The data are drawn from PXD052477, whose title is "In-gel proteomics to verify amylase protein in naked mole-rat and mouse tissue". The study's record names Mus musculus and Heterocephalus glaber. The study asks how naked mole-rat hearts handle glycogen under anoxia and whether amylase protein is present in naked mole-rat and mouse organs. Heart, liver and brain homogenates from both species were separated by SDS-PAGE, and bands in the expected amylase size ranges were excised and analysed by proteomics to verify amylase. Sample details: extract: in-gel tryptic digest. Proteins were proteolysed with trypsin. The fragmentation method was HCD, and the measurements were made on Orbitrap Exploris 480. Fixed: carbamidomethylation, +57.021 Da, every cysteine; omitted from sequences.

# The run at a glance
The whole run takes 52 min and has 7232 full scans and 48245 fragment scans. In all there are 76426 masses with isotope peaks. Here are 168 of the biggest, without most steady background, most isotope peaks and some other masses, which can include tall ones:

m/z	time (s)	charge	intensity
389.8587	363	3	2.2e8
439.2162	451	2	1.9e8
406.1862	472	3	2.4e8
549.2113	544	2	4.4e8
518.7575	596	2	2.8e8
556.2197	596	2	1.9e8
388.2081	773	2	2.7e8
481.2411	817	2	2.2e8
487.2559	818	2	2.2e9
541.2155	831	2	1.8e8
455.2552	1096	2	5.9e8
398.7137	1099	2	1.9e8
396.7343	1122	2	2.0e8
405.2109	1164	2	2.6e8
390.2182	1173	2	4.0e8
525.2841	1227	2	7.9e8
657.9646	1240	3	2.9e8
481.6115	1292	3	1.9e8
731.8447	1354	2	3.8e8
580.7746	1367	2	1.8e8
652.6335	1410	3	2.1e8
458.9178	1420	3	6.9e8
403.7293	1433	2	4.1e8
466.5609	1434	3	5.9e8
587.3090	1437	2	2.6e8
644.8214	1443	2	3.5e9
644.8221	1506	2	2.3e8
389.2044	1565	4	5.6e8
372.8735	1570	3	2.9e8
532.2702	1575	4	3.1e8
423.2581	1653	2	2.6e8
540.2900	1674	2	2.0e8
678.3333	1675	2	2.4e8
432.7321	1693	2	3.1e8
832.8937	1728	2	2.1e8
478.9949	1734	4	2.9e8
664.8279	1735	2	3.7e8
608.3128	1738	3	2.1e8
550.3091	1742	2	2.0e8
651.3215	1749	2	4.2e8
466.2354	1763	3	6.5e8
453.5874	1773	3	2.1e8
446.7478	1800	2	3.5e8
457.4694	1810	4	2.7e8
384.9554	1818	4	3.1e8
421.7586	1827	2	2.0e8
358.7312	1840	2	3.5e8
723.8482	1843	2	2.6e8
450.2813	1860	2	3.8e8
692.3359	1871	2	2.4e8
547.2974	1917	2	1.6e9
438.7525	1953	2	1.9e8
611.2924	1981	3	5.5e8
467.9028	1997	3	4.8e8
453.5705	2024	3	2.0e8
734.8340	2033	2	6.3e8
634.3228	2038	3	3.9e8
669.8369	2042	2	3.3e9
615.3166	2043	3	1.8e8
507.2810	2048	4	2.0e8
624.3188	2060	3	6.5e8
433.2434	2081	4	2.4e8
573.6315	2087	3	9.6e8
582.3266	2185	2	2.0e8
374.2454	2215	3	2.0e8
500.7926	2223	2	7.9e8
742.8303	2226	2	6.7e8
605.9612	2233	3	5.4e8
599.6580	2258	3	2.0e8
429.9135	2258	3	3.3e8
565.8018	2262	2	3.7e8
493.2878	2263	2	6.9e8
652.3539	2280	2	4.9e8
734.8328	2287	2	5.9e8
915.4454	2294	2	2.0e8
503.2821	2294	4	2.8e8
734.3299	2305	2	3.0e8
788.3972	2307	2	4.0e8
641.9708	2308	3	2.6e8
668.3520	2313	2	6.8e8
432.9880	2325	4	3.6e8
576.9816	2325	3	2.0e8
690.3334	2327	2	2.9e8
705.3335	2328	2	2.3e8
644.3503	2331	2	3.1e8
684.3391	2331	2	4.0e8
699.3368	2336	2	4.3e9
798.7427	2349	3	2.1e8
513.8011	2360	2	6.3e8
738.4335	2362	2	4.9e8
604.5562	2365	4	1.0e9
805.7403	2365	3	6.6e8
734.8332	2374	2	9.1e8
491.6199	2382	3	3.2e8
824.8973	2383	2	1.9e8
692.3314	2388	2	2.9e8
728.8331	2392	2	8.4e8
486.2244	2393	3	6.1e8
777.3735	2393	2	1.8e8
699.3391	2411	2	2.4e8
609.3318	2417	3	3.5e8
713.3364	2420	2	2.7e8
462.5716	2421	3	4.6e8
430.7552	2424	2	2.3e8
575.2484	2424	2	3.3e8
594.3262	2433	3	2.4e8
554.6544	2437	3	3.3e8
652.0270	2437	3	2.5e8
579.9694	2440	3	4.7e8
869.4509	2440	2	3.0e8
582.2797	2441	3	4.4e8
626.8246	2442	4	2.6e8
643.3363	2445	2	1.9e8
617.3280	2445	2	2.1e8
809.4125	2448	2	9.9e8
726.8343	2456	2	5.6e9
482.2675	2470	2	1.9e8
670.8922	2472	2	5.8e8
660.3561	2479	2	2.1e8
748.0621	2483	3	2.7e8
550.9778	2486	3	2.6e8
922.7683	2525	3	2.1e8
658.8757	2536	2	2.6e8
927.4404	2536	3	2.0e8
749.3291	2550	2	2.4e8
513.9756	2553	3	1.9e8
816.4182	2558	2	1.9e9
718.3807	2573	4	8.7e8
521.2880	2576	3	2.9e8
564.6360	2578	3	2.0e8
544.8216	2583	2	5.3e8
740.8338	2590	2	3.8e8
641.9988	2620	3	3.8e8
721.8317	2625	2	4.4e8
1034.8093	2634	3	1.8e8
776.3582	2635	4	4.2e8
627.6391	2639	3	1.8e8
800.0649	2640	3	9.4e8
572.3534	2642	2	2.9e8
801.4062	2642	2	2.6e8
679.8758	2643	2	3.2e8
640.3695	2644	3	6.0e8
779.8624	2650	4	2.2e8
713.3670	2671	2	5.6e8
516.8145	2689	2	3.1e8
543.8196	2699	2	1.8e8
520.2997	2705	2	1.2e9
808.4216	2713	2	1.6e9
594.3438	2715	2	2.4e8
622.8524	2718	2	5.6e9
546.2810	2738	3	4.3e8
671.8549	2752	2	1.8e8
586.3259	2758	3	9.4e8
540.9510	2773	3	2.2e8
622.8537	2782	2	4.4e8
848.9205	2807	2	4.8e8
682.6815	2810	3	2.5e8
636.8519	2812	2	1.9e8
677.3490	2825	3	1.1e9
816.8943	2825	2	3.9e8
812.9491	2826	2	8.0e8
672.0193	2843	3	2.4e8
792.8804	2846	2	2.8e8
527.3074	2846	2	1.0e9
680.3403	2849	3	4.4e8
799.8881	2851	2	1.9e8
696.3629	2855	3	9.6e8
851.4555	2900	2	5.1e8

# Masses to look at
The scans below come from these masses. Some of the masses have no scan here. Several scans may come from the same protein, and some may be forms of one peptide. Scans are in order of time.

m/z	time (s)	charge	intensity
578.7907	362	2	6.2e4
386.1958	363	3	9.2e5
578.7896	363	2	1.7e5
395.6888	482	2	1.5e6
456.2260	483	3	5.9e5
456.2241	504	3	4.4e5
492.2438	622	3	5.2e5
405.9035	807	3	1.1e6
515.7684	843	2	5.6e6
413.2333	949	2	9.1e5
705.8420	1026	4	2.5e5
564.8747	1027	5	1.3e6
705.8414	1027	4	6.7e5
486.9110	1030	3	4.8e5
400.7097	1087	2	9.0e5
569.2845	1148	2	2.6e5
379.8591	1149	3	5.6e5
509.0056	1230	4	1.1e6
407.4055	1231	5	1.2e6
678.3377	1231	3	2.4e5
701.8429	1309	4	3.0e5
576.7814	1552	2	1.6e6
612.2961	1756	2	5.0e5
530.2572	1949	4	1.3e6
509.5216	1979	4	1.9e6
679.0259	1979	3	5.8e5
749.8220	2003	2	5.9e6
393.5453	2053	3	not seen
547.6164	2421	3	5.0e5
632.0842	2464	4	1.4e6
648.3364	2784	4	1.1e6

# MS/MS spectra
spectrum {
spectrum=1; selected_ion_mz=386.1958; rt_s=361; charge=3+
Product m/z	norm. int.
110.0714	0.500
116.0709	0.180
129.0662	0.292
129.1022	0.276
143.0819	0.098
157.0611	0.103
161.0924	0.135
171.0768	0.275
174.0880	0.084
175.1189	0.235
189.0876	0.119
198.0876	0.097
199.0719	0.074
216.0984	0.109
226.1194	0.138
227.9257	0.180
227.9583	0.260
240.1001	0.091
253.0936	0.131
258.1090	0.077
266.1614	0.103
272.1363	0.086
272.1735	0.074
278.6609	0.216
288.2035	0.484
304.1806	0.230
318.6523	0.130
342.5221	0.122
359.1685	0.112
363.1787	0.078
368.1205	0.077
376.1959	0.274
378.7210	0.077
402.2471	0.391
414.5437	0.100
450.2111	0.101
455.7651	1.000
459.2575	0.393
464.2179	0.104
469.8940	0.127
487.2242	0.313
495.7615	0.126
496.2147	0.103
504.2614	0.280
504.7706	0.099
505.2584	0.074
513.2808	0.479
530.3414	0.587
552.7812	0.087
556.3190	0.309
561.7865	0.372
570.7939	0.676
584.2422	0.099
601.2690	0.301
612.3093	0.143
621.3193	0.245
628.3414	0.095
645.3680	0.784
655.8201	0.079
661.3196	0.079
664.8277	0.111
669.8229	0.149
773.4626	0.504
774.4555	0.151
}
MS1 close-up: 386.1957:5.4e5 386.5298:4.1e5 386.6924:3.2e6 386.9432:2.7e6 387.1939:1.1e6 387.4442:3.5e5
Assigned peaks: y1-H2O at 129.1022 | b2 at 272.1363 | y5++ at 278.6609 | b3 at 359.1685 | y4 at 459.2575 | b4 at 487.2242 | y5 at 556.3190 | b5-NH3 at 584.2422 | b5 at 601.2690
Candidate peptides:
1. DRSQNPPQSK - strong

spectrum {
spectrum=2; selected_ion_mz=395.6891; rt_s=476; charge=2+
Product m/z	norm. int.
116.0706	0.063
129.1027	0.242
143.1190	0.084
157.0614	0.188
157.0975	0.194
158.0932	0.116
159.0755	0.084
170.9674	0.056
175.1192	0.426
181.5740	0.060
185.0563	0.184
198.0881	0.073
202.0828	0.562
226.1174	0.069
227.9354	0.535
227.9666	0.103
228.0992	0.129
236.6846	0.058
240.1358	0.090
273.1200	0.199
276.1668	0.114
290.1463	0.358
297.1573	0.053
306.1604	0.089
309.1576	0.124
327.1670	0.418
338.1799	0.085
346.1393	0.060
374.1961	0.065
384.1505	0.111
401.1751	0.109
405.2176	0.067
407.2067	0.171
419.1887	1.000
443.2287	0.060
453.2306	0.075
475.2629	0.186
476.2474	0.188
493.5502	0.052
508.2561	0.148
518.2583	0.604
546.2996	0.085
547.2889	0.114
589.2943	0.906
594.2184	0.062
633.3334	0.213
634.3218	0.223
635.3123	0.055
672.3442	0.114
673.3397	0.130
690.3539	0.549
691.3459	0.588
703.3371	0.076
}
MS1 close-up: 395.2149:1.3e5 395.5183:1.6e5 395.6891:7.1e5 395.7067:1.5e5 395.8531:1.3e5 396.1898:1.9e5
Assigned peaks: y1-NH3 at 158.0932 | y1 at 175.1192 | b2-NH3 at 185.0563 | b2 at 202.0828 | b3 at 273.1200 | y2 at 290.1463 | y3-H2O at 401.1751 | y3 at 419.1887 | y4 at 518.2583 | y5 at 589.2943 | y6 at 703.3371
Candidate peptides:
1. SNAVEDR - very strong

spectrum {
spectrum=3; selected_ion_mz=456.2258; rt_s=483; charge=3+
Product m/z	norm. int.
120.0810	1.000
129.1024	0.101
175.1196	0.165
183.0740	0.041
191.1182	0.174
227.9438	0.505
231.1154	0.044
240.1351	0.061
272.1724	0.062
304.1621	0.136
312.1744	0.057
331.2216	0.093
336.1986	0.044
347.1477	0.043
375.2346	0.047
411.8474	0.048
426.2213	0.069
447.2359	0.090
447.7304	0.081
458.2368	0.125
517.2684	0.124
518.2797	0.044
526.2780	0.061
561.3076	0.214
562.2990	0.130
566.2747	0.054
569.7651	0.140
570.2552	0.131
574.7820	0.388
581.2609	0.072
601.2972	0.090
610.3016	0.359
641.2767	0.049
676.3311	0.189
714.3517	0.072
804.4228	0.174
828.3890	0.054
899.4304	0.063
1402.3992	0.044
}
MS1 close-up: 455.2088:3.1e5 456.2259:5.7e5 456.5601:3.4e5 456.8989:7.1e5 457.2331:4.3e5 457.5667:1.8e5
Assigned peaks: Imm-F at 120.0810 | y1 at 175.1196 | a2 at 191.1182 | y2 at 304.1621 | y8++ at 517.2684 | y9-NH3++ at 566.2747 | y9++ at 574.7820 | y10-H2O++ at 601.2972 | y10++ at 610.3016 | y5 at 676.3311 | y6 at 804.4228
Candidate peptides:
1. FADTQKDKEQ[+0.9840]R - very strong

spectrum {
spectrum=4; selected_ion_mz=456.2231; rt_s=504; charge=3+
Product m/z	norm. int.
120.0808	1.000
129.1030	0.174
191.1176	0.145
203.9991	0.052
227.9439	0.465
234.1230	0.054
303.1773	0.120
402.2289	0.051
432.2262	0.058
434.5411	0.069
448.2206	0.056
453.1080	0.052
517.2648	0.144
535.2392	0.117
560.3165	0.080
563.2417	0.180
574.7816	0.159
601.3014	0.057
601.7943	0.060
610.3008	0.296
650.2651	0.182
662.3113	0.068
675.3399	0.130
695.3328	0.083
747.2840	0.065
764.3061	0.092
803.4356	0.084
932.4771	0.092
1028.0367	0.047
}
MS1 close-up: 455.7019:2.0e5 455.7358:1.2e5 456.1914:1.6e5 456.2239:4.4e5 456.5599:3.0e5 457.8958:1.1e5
Same precursor as scan 3 and at about the same time. A modification may sit on another residue here, which would move the fragments between the two sites. The peaks in common include that scan's y8++, y9++ and y10++.
Assigned peaks: Imm-F at 120.0808 | a2 at 191.1176 | y2 at 303.1773 | y6++ at 402.2289 | y3 at 432.2262 | y8++ at 517.2648 | y4 at 560.3165 | y9++ at 574.7816 | y10-H2O++ at 601.3014 | y10-NH3++ at 601.7943 | y10++ at 610.3008 | y5 at 675.3399 | y6 at 803.4356 | y7 at 932.4771
Candidate peptides:
1. FADTQ[+0.9840]KDKEQR - strong

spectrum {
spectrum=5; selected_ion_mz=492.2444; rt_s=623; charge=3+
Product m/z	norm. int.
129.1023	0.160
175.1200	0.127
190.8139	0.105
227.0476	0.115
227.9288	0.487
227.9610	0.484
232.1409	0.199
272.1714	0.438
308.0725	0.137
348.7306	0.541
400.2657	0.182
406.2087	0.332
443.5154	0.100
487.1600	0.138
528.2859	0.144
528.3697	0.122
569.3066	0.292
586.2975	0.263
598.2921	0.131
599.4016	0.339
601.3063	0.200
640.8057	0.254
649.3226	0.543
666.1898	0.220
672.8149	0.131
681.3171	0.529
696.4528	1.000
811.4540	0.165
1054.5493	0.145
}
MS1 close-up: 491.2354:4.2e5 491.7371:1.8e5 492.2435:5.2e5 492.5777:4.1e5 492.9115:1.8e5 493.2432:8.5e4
Assigned peaks: y1-H2O at 129.1023 | y6++ at 348.7306 | y3 at 400.2657 | y4 at 528.3697 | y10-CH4SO++ at 569.3066 | y5 at 599.4016 | y10++ at 601.3063 | y11-CH4SO++ at 649.3226 | y11-NH3++ at 672.8149 | y11++ at 681.3171 | y6 at 696.4528 | y9 at 1054.5493
Candidate peptides:
1. ICM[+15.9949]NEDPAKRPK - very strong

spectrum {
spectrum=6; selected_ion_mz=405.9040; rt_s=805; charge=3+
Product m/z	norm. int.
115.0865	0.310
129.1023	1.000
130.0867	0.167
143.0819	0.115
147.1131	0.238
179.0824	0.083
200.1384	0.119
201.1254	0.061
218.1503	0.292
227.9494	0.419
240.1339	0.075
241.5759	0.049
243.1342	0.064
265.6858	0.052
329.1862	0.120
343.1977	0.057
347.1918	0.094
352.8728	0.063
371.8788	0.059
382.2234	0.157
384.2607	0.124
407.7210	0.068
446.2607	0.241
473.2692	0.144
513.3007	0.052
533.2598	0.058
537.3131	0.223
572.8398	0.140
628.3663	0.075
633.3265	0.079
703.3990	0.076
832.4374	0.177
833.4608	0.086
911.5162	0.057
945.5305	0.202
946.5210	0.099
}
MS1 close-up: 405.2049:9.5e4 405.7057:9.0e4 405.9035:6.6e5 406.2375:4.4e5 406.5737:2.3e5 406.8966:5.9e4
Assigned peaks: a2 at 115.0865 | y1-H2O at 129.1023 | y1-NH3 at 130.0867 | b2 at 143.0819 | y1 at 147.1131 | y2-H2O at 200.1384 | y2-NH3 at 201.1254 | y2 at 218.1503 | int LE at 243.1342 | y3-H2O at 329.1862 | y6-H2O++ at 343.1977 | y3 at 347.1918 | y10+++ at 382.2234 | b4 at 384.2607 | y7-H2O++ at 407.7210 | y4 at 446.2607 | y8++ at 473.2692 | b5 at 513.3007 | y9++ at 537.3131 | y10++ at 572.8398 | y6 at 703.3990 | y7 at 832.4374 | y8 at 945.5305
Candidate peptides:
1. AAKLEEKVEAK - very strong

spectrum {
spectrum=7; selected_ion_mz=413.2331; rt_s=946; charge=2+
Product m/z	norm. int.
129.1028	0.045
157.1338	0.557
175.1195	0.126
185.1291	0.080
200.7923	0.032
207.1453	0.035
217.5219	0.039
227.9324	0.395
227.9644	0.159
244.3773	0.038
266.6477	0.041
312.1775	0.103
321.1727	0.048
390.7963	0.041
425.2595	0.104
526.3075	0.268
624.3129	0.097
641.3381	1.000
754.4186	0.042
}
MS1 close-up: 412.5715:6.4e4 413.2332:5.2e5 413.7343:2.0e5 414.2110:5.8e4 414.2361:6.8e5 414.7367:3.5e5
Assigned peaks: a2 at 157.1338 | y1 at 175.1195 | b2 at 185.1291 | y2 at 312.1775 | y5++ at 321.1727 | y3 at 425.2595 | y4 at 526.3075 | y5-NH3 at 624.3129 | y5 at 641.3381 | y6 at 754.4186
Candidate peptides:
1. AIDTLHR - very strong

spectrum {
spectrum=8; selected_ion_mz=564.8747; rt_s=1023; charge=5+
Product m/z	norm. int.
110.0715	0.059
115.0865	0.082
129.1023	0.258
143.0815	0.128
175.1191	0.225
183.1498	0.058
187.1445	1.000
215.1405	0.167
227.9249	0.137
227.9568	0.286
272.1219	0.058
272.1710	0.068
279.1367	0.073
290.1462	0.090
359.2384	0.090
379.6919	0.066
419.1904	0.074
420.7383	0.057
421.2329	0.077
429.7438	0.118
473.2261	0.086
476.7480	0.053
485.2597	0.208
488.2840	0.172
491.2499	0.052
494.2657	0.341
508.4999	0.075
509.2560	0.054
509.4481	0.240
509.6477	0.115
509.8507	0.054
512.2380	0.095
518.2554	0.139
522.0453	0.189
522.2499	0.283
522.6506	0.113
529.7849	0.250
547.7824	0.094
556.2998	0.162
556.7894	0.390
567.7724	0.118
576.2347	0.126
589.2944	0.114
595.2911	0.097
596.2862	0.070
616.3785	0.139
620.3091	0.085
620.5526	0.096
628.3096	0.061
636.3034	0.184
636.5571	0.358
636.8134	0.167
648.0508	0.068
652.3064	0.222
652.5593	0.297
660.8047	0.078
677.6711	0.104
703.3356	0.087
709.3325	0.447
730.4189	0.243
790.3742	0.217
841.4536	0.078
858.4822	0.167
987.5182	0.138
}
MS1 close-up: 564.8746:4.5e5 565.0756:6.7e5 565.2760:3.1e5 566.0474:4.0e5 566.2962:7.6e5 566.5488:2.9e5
Against scan 2, the neutral mass is about 2029.97 Da heavier. Shared peaks include scan 2's y1, y2, y3, y4, y5 and y6.
Assigned peaks: Imm-H at 110.0715 | y1 at 175.1191 | a2 at 187.1445 | b2 at 215.1405 | y2 at 290.1462 | y3 at 419.1904 | y13+++ at 473.2261 | int HHPI at 485.2597 | y4 at 518.2554 | y23^5 at 522.0453 | y23^5 iso1 at 522.2499 | y10++ at 567.7724 | int PGM[+15.9949]HH at 576.2347 | y5 at 589.2944 | y12++ at 660.8047 | b18+++ at 677.6711 | y6 at 703.3356 | y13++ at 709.3325 | b7 at 790.3742
Candidate peptides:
1. TLPGM[+15.9949]HHPIQM[+15.9949]KPADSEKSNAVEDR - very strong

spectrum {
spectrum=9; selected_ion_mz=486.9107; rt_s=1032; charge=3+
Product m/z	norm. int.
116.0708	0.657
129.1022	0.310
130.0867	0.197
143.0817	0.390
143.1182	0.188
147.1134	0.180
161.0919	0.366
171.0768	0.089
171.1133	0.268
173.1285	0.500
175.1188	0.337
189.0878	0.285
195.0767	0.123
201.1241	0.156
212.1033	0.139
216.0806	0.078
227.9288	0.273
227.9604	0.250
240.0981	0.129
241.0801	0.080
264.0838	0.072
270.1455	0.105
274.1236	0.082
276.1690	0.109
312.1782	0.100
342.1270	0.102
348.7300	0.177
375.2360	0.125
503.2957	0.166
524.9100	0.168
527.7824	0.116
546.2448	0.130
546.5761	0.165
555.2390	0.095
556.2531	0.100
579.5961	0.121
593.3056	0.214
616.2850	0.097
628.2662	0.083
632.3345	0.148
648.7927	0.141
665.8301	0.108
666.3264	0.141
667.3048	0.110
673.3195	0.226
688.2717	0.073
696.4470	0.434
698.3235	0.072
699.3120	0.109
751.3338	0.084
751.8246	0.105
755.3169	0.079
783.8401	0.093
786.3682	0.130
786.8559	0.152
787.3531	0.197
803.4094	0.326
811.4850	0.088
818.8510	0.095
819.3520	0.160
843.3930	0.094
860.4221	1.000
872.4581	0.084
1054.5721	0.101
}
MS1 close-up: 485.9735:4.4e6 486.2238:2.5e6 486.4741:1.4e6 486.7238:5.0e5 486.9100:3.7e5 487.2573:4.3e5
Relative to scan 5, this peptide measures about 16.00 Da lighter. Shared peaks include scan 5's y6, y6++ and y9. Shifted by that mass, divided by the ion's charge: scan 5's y10++ to 593.3056, y11++ to 673.3195.
Assigned peaks: y1-H2O at 129.1022 | y1-NH3 at 130.0867 | y1 at 147.1134 | b2 at 274.1236 | y6++ at 348.7300 | y9++ at 527.7824 | y10++ at 593.3056 | y11++ at 673.3195 | y6 at 696.4470 | y7 at 811.4850 | y9 at 1054.5721
Candidate peptides:
1. ICMNEDPAKRPK - very strong

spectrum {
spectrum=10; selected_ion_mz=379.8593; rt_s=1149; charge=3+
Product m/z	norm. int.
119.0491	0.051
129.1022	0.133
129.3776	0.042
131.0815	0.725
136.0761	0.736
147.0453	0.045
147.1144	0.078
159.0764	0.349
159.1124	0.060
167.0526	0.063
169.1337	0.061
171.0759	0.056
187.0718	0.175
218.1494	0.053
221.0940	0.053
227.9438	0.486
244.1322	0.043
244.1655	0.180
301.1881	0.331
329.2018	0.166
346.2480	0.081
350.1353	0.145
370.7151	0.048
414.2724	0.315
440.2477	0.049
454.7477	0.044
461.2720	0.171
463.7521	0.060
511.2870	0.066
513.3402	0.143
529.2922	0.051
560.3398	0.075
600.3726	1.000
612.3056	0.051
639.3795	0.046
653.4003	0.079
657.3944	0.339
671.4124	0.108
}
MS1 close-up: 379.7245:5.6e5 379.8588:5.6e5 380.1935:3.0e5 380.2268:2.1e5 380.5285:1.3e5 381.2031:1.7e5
Assigned peaks: y1-H2O at 129.1022 | Imm-Y at 136.0761 | y1 at 147.1144 | y2 at 218.1494 | b2 at 221.0940 | y6++ at 329.2018 | y3 at 346.2480 | b3 at 350.1353 | y4 at 461.2720 | int PVDKA at 511.2870 | y5 at 560.3398 | y6-H2O at 639.3795 | y6 at 657.3944
Candidate peptides:
1. YGEMPVDKAK - very strong

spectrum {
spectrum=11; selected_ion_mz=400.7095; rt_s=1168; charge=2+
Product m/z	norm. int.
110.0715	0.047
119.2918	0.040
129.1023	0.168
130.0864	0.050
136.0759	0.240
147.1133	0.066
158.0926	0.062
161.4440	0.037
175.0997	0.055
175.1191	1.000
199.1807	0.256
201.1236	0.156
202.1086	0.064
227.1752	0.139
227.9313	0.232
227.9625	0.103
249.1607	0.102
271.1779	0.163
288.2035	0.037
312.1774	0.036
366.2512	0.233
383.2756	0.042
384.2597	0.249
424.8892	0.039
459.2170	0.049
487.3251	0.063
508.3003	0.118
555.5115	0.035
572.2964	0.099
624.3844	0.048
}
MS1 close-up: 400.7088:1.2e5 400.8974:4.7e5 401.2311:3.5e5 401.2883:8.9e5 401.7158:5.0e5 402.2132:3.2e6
Assigned peaks: no assignments
Candidate peptides: unassigned

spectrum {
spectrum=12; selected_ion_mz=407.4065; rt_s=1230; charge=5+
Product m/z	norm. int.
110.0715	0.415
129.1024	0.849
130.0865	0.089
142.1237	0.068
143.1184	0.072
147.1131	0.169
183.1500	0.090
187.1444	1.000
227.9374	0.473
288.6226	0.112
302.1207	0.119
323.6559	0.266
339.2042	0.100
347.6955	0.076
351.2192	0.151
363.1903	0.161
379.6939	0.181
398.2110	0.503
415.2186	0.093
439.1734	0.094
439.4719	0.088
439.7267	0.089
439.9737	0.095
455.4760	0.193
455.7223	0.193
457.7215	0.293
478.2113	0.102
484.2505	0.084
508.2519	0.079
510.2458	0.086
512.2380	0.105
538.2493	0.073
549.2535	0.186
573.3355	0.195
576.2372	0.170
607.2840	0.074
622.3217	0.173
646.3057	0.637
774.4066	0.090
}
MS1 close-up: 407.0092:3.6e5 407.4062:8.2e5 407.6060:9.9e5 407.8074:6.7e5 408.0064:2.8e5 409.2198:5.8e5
Assigned peaks: Imm-H at 110.0715 | y1-H2O at 129.1024 | y1-NH3 at 130.0865 | y1 at 147.1131 | a2 at 187.1444 | y6++ at 323.6559 | int PIQ at 339.2042 | y3 at 363.1903 | y11+++ at 415.2186 | int PGM[+15.9949]H at 439.1734 | y4 at 478.2113 | y9-H2O++ at 508.2519 | y5 at 549.2535 | int PGM[+15.9949]HH at 576.2372 | y11++ at 622.3217 | y6 at 646.3057 | y7 at 774.4066
Candidate peptides:
1. TLPGM[+15.9949]HHPIQMKPADSEK - strong
2. TLPGMHHPIQM[+15.9949]KPADSEK - very weak

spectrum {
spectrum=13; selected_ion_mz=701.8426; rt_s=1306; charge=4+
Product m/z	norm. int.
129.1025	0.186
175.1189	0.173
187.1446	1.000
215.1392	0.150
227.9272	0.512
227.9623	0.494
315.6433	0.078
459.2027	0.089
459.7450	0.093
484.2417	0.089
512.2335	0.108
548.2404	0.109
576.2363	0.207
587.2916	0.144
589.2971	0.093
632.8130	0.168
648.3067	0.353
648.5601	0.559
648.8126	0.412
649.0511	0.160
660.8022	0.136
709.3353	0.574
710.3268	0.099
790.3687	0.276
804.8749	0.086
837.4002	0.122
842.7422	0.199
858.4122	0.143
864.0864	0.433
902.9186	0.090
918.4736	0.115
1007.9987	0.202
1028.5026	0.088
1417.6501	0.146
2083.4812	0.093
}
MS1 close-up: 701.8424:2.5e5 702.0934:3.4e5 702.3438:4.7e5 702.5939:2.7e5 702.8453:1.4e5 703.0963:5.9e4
Against scan 8, the neutral mass is about 16.00 Da lighter. Shared peaks include that scan's b2, b7, y1, y5, y12++ and y13++.
Assigned peaks: y1 at 175.1189 | a2 at 187.1446 | b2 at 215.1392 | int PGM[+15.9949]HH at 576.2363 | y5 at 589.2971 | y23++++ at 648.3067 | y23++++ iso1 at 648.5601 | y23++++ iso2 at 648.8126 | y12++ at 660.8022 | y13++ at 709.3353 | b7 at 790.3687 | y23+++ at 864.0864 | y16++ at 902.9186 | y8 at 918.4736 | b18++ at 1007.9987 | y13 at 1417.6501
Candidate peptides:
1. TLPGM[+15.9949]HHPIQMKPADSEKSNAVEDR - moderate
2. TLPGMHHPIQM[+15.9949]KPADSEKSNAVEDR - very weak

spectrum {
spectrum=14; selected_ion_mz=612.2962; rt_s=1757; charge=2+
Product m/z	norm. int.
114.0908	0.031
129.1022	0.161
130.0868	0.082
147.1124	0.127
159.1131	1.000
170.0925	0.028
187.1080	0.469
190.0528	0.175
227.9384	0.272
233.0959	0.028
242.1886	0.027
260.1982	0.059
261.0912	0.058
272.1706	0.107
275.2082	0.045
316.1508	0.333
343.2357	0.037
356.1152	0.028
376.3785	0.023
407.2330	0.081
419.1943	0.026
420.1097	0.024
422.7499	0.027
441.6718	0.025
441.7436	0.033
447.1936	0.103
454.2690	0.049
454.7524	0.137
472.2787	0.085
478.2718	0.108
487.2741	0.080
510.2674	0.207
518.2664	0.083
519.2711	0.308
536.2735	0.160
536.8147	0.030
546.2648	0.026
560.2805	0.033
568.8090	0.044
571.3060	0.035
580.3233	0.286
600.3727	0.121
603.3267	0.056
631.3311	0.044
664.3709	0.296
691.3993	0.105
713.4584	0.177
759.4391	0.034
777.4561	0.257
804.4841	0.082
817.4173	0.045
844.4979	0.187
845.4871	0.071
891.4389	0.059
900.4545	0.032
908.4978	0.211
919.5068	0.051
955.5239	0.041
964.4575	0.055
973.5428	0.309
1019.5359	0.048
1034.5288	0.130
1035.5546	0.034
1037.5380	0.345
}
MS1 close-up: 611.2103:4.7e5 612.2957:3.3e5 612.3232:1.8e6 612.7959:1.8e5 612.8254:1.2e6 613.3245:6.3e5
Assigned peaks: no assignments
Candidate peptides: none found
Seems to contain ions of: SVEMLKEM[+15.9949]IK/2 at m/z 612.32, with y1 at 147.1124 | b2 at 187.1080 | y2 at 260.1982 | b3 at 316.1508 | y3 at 407.2330 | b4 at 447.1936 | y4 at 536.2735 | y5 at 664.3709 | y6 at 777.4561 | b7 at 817.4173 | y7 at 908.4978 | y8 at 1037.5380

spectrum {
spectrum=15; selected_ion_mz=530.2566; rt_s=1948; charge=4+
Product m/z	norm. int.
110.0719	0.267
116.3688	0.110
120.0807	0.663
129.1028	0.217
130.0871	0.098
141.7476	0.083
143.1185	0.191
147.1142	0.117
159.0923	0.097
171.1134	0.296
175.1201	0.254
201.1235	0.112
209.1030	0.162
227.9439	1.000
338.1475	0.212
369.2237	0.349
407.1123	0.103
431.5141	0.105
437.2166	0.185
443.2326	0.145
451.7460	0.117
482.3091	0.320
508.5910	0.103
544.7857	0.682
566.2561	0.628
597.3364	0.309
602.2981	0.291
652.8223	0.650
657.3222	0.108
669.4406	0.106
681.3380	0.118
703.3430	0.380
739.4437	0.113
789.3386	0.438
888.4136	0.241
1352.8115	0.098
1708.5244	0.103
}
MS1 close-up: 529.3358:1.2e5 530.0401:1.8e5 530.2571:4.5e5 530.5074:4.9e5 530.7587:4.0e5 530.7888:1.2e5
Assigned peaks: Imm-H at 110.0719 | Imm-F at 120.0807 | Imm-W at 159.0923 | y1 at 175.1201 | b2 at 209.1030 | b3 at 338.1475 | b4 at 437.2166 | y3-NH3 at 443.2326 | y7++ at 451.7460 | y8++ at 544.7857 | b5 at 566.2561 | y9++ at 602.2981 | y10++ at 652.8223 | y11++ at 703.3430
Candidate peptides:
1. HAEVEFTTDWQKDAERR - very strong

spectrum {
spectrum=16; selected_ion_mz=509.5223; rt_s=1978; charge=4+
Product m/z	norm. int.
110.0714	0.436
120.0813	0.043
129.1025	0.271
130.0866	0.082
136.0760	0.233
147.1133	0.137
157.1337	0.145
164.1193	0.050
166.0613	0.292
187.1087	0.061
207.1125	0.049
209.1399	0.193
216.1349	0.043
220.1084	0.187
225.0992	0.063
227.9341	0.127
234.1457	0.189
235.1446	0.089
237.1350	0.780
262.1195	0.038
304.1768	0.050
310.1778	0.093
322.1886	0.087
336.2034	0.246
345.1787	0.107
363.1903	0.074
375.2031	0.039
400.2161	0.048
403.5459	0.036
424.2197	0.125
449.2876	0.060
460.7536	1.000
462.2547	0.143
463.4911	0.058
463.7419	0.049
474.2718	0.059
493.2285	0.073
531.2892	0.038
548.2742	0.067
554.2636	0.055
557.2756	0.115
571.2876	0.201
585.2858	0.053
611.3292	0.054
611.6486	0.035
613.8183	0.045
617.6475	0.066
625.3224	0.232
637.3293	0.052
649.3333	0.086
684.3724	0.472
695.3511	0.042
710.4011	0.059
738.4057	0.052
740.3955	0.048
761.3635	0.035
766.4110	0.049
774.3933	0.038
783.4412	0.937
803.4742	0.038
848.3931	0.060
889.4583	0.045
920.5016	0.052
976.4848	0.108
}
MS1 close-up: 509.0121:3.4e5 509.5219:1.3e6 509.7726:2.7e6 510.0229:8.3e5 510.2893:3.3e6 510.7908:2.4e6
Assigned peaks: Imm-H at 110.0714 | Imm-F at 120.0813 | y1-H2O at 129.1025 | y1-NH3 at 130.0866 | Imm-Y at 136.0760 | y1 at 147.1133 | a2 at 157.1337 | y2-H2O at 216.1349 | y2 at 234.1457 | b3-H2O at 304.1768 | b3 at 322.1886 | y3-H2O at 345.1787 | y3 at 363.1903 | y4 at 462.2547 | y16++++ at 463.4911 | y16++++ iso1 at 463.7419 | b11++ at 585.2858 | y16+++ at 617.6475 | y5 at 625.3224 | b12++ at 649.3333 | y6 at 738.4057 | y13++ at 740.3955
Candidate peptides:
1. ALHSFGIRDGDKIYVESK - very strong
Probable second peptide in the scan: VHVIFNYK/2 at m/z 510.29, with b2 at 237.1350 | y2 at 310.1778 | b3 at 336.2034 | y3 at 424.2197 | b4 at 449.2876 | y4 at 571.2876 | y5 at 684.3724 | b6 at 710.4011 | y6 at 783.4412 | y7 at 920.5016

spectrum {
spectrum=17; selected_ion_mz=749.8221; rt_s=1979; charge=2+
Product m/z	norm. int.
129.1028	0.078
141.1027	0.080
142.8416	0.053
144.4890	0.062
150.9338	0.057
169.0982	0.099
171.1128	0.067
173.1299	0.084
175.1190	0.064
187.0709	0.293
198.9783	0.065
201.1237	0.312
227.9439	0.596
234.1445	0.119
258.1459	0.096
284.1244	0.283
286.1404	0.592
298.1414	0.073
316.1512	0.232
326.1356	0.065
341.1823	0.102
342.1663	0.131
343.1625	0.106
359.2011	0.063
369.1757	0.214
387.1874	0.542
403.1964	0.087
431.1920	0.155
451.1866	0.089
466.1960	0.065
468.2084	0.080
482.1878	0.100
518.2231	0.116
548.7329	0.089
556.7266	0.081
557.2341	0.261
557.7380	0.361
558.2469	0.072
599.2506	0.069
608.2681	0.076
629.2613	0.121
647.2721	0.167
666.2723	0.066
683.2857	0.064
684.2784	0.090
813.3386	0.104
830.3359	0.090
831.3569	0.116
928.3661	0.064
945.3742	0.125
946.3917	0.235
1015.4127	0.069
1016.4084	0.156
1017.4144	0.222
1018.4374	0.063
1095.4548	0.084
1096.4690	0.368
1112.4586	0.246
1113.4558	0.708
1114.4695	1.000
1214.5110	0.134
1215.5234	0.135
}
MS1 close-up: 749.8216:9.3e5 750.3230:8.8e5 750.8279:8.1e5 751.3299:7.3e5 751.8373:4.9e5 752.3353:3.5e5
Assigned peaks: no assignments
Candidate peptides: unidentified

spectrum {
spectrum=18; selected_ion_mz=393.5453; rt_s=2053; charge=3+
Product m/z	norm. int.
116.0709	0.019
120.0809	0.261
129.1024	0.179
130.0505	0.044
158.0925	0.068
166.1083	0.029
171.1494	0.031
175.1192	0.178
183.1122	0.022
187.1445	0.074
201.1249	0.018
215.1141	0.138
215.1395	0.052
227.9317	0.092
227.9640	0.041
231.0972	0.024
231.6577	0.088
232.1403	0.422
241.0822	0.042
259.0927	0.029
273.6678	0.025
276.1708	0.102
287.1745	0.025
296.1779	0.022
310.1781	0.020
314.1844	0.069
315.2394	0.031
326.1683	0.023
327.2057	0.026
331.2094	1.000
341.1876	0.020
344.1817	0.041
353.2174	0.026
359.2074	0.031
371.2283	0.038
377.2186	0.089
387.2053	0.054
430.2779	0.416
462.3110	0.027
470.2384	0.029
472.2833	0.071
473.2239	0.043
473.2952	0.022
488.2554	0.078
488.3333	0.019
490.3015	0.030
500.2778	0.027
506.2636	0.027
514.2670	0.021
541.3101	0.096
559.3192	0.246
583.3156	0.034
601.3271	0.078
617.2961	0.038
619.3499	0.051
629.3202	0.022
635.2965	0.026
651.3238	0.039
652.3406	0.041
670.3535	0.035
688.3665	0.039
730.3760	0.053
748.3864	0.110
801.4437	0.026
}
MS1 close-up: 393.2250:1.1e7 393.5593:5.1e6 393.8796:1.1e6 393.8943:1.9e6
Assigned peaks: Imm-F at 120.0809 | y1-H2O at 129.1024 | y5++ at 326.1683 | b8++ at 488.2554 | y4 at 514.2670 | y5 at 651.3238
Candidate peptides:
1. LATEIHFYGK - strong
Probable second peptide in the scan: FKTIEEVVGR/3 at m/z 393.22, with y1 at 175.1192 | y2 at 232.1403 | b2 at 276.1708 | y3 at 331.2094 | b3 at 377.2186 | y4 at 430.2779 | b4 at 490.3015 | y5 at 559.3192 | y6 at 688.3665 | b6 at 748.3864 | y7 at 801.4437

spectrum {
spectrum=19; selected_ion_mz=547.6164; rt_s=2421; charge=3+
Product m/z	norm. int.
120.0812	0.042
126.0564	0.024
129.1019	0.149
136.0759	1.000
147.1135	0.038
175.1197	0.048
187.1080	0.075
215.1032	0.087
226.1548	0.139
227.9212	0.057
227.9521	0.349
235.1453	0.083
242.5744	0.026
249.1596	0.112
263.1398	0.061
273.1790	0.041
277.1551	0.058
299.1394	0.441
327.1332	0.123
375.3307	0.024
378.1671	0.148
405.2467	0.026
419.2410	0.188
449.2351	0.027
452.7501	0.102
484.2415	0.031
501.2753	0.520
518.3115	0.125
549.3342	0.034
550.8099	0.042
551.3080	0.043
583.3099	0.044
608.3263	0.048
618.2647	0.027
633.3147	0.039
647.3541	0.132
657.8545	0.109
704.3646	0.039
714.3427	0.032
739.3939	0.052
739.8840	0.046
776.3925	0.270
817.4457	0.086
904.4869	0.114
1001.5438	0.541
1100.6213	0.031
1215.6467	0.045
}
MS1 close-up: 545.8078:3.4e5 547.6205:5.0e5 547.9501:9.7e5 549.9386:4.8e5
Assigned peaks: Imm-F at 120.0812 | Imm-Y at 136.0759 | y1 at 175.1197 | int VD-CO at 187.1080 | int VD at 215.1032 | int PK at 226.1548 | int YV-CO at 235.1453 | int YV at 263.1398 | a2 at 299.1394 | b2 at 327.1332 | int YVD at 378.1671 | y3 at 419.2410 | y7++ at 452.7501 | int PKEE at 484.2415 | y8++ at 501.2753 | y4 at 518.3115 | y9++ at 550.8099 | y9++ iso1 at 551.3080 | int PKEEV at 583.3099 | y10++ at 608.3263 | y5 at 647.3541 | y11++ at 657.8545 | y12++ at 739.3939 | y6 at 776.3925 | y7 at 904.4869 | y8 at 1001.5438 | y9 at 1100.6213 | y10 at 1215.6467
Candidate peptides:
1. YYVDVPKEEVPFR - very strong

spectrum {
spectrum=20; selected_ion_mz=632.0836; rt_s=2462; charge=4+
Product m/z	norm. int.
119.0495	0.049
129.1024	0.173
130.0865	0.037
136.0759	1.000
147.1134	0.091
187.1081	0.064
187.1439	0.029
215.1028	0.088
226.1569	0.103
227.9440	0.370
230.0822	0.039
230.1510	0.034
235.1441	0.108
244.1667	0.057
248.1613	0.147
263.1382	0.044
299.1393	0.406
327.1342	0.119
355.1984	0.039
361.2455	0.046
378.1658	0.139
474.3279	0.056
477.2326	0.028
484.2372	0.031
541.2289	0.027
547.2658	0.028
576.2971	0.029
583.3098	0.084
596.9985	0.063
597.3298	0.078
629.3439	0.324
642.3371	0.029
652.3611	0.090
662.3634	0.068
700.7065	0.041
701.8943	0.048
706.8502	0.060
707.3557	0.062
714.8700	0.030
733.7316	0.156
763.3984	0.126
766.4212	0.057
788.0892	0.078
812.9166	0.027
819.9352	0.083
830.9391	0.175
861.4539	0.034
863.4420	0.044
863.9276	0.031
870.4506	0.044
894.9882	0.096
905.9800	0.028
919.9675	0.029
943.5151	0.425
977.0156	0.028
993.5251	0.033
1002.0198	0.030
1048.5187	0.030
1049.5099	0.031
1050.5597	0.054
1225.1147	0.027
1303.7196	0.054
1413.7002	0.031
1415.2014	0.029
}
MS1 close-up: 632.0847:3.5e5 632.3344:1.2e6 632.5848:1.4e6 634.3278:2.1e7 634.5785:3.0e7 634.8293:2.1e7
Relative to scan 19, the neutral mass is about 884.48 Da heavier. The peaks in common include scan 19's b2. Moved by the same mass, divided by the ion's charge: that scan's y3 to 1303.7196 (y10 here), y7++ to 894.9882 (y14++ here), y8++ to 943.5151 (y15++ here), y10++ to 1050.5597 (y17++ here).
Assigned peaks: y1-H2O at 129.1024 | y1-NH3 at 130.0865 | Imm-Y at 136.0759 | y1 at 147.1134 | int VD-CO at 187.1081 | int VD at 215.1028 | int PK at 226.1569 | y2-H2O at 230.1510 | int YV-CO at 235.1441 | y2 at 248.1613 | int YV at 263.1382 | a2 at 299.1393 | b2 at 327.1342 | int PKE at 355.1984 | y3 at 361.2455 | int YVD at 378.1658 | y4 at 474.3279 | int YVDV at 477.2326 | int PKEE at 484.2372 | b4 at 541.2289 | int PKEEV at 583.3098 | y14+++ at 596.9985 | y14+++ iso1 at 597.3298 | y15+++ at 629.3439 | y10++ at 652.3611 | y16+++ at 662.3634 | y17+++ at 700.7065 | y11++ at 701.8943 | y18+++ at 733.7316 | y12++ at 766.4212 | y19+++ at 788.0892 | y13++ at 830.9391 | y14++ at 894.9882 | y15++ at 943.5151 | y17++ at 1050.5597 | y10 at 1303.7196
Candidate peptides:
1. YYVDVPKEEVPFRYHELITK - very strong

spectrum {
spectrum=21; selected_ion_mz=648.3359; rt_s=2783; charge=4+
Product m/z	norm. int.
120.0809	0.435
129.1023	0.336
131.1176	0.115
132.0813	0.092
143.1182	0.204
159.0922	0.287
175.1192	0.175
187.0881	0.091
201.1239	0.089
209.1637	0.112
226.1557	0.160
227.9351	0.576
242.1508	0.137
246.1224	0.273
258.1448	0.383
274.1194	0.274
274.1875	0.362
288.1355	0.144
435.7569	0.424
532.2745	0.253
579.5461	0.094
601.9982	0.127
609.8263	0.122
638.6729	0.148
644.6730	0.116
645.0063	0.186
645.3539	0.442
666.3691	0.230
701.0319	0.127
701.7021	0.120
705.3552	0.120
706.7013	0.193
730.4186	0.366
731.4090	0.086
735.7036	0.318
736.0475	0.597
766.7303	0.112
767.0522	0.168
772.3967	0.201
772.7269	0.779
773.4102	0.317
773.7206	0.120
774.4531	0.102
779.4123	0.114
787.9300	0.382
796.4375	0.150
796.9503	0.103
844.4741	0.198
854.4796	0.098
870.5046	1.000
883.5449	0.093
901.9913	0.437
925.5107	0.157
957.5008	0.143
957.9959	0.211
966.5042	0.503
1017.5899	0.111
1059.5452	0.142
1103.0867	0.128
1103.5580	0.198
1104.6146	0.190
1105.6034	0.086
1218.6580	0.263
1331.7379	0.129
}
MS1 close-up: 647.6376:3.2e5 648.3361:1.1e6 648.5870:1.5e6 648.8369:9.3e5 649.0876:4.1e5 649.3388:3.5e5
Assigned peaks: Imm-F at 120.0809 | Imm-W at 159.0922 | y1 at 175.1192 | int PK at 226.1557 | int LQ at 242.1508 | int SW-CO at 246.1224 | b3 at 258.1448 | int SW at 274.1194 | y2 at 274.1875 | y7++ at 435.7569 | y4 at 532.2745 | y10++ at 609.8263 | y16+++ at 644.6730 | y16+++ iso1 at 645.0063 | y5 at 645.3539 | y11++ at 666.3691 | y17+++ at 706.7013 | y12++ at 730.4186 | y18+++ at 735.7036 | y13-NH3++ at 779.4123 | y13++ at 787.9300 | y14++ at 844.4741 | y7 at 870.5046 | y15++ at 901.9913 | y16-H2O++ at 957.5008 | y16-NH3++ at 957.9959 | y16++ at 966.5042 | y17++ at 1059.5452 | y9 at 1104.6146 | y10 at 1218.6580 | y11 at 1331.7379
Candidate peptides:
1. SGLQSWEDIDKLNSFPKLEEVR - very strong

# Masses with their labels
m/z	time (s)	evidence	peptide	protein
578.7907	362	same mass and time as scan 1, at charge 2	DRSQNPPQSK	Celf2 (or a close relative)
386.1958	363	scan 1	DRSQNPPQSK	Celf2 (or a close relative)
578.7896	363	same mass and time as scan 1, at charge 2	DRSQNPPQSK	Celf2 (or a close relative)
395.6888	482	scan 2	SNAVEDR	Celf2
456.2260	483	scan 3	FADTQKDKEQ[+0.9840]R	Celf2
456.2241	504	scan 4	FADTQ[+0.9840]KDKEQR	Celf2
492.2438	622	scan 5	ICM[+15.9949]NEDPAKRPK	Ilk
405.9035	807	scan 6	AAKLEEKVEAK	Rpl4
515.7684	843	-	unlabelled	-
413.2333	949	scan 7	AIDTLHR	Armt1
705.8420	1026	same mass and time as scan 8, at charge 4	TLPGM[+15.9949]HHPIQM[+15.9949]KPADSEKSNAVEDR	Celf2
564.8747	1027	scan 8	TLPGM[+15.9949]HHPIQM[+15.9949]KPADSEKSNAVEDR	Celf2
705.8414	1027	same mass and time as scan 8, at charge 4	TLPGM[+15.9949]HHPIQM[+15.9949]KPADSEKSNAVEDR	Celf2
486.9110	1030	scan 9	ICMNEDPAKRPK	Ilk
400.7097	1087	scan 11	unlabelled	-
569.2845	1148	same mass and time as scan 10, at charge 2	YGEMPVDKAK	Ilk
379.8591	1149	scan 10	YGEMPVDKAK	Ilk
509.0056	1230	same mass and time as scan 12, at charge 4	TLPGM[+15.9949]HHPIQMKPADSEK (site uncertain)	Celf2
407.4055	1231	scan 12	TLPGM[+15.9949]HHPIQMKPADSEK (site uncertain)	Celf2
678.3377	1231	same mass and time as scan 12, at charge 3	TLPGM[+15.9949]HHPIQMKPADSEK (site uncertain)	Celf2
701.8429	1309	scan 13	TLPGM[+15.9949]HHPIQMKPADSEKSNAVEDR (site uncertain)	Celf2
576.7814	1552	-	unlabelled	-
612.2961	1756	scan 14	unlabelled	-
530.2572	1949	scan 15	HAEVEFTTDWQKDAERR	Trnt1
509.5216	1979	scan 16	ALHSFGIRDGDKIYVESK	Tbcel
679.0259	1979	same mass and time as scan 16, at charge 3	ALHSFGIRDGDKIYVESK	Tbcel
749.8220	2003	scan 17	unlabelled	-
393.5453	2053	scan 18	LATEIHFYGK	Armt1
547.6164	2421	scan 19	YYVDVPKEEVPFR	Tbcel
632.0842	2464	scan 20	YYVDVPKEEVPFRYHELITK	Tbcel
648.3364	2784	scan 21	SGLQSWEDIDKLNSFPKLEEVR	Tbcel

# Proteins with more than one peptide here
- Scans 1, 2, 3, 4, 8, 12 and 13: 5 peptides of CUGBP Elav-like family member 2 (Celf2, Q9Z0H4, Mus musculus). These scans cover residues 74-83, 108-132 and 209-219 of its 508 residues. 1 of the peptides could also come from a close relative.
- Scans 5, 9 and 10: 2 peptides of Scaffold protein ILK (Ilk, O55222, Mus musculus). These scans cover residues 132-141 and 427-438 of its 452 residues.
- Scans 7 and 18: 2 peptides of Sugar phosphate phosphatase (Armt1, A0AAX6PPB7, Heterocephalus glaber). These scans cover residues 32-38 and 274-283 of its 441 residues.
- Scans 16, 19, 20 and 21: 4 peptides of Tubulin-specific chaperone cofactor E-like protein (Tbcel, G5APF3, Heterocephalus glaber). These scans cover residues 237-258, 307-326 and 405-422 of its 424 residues.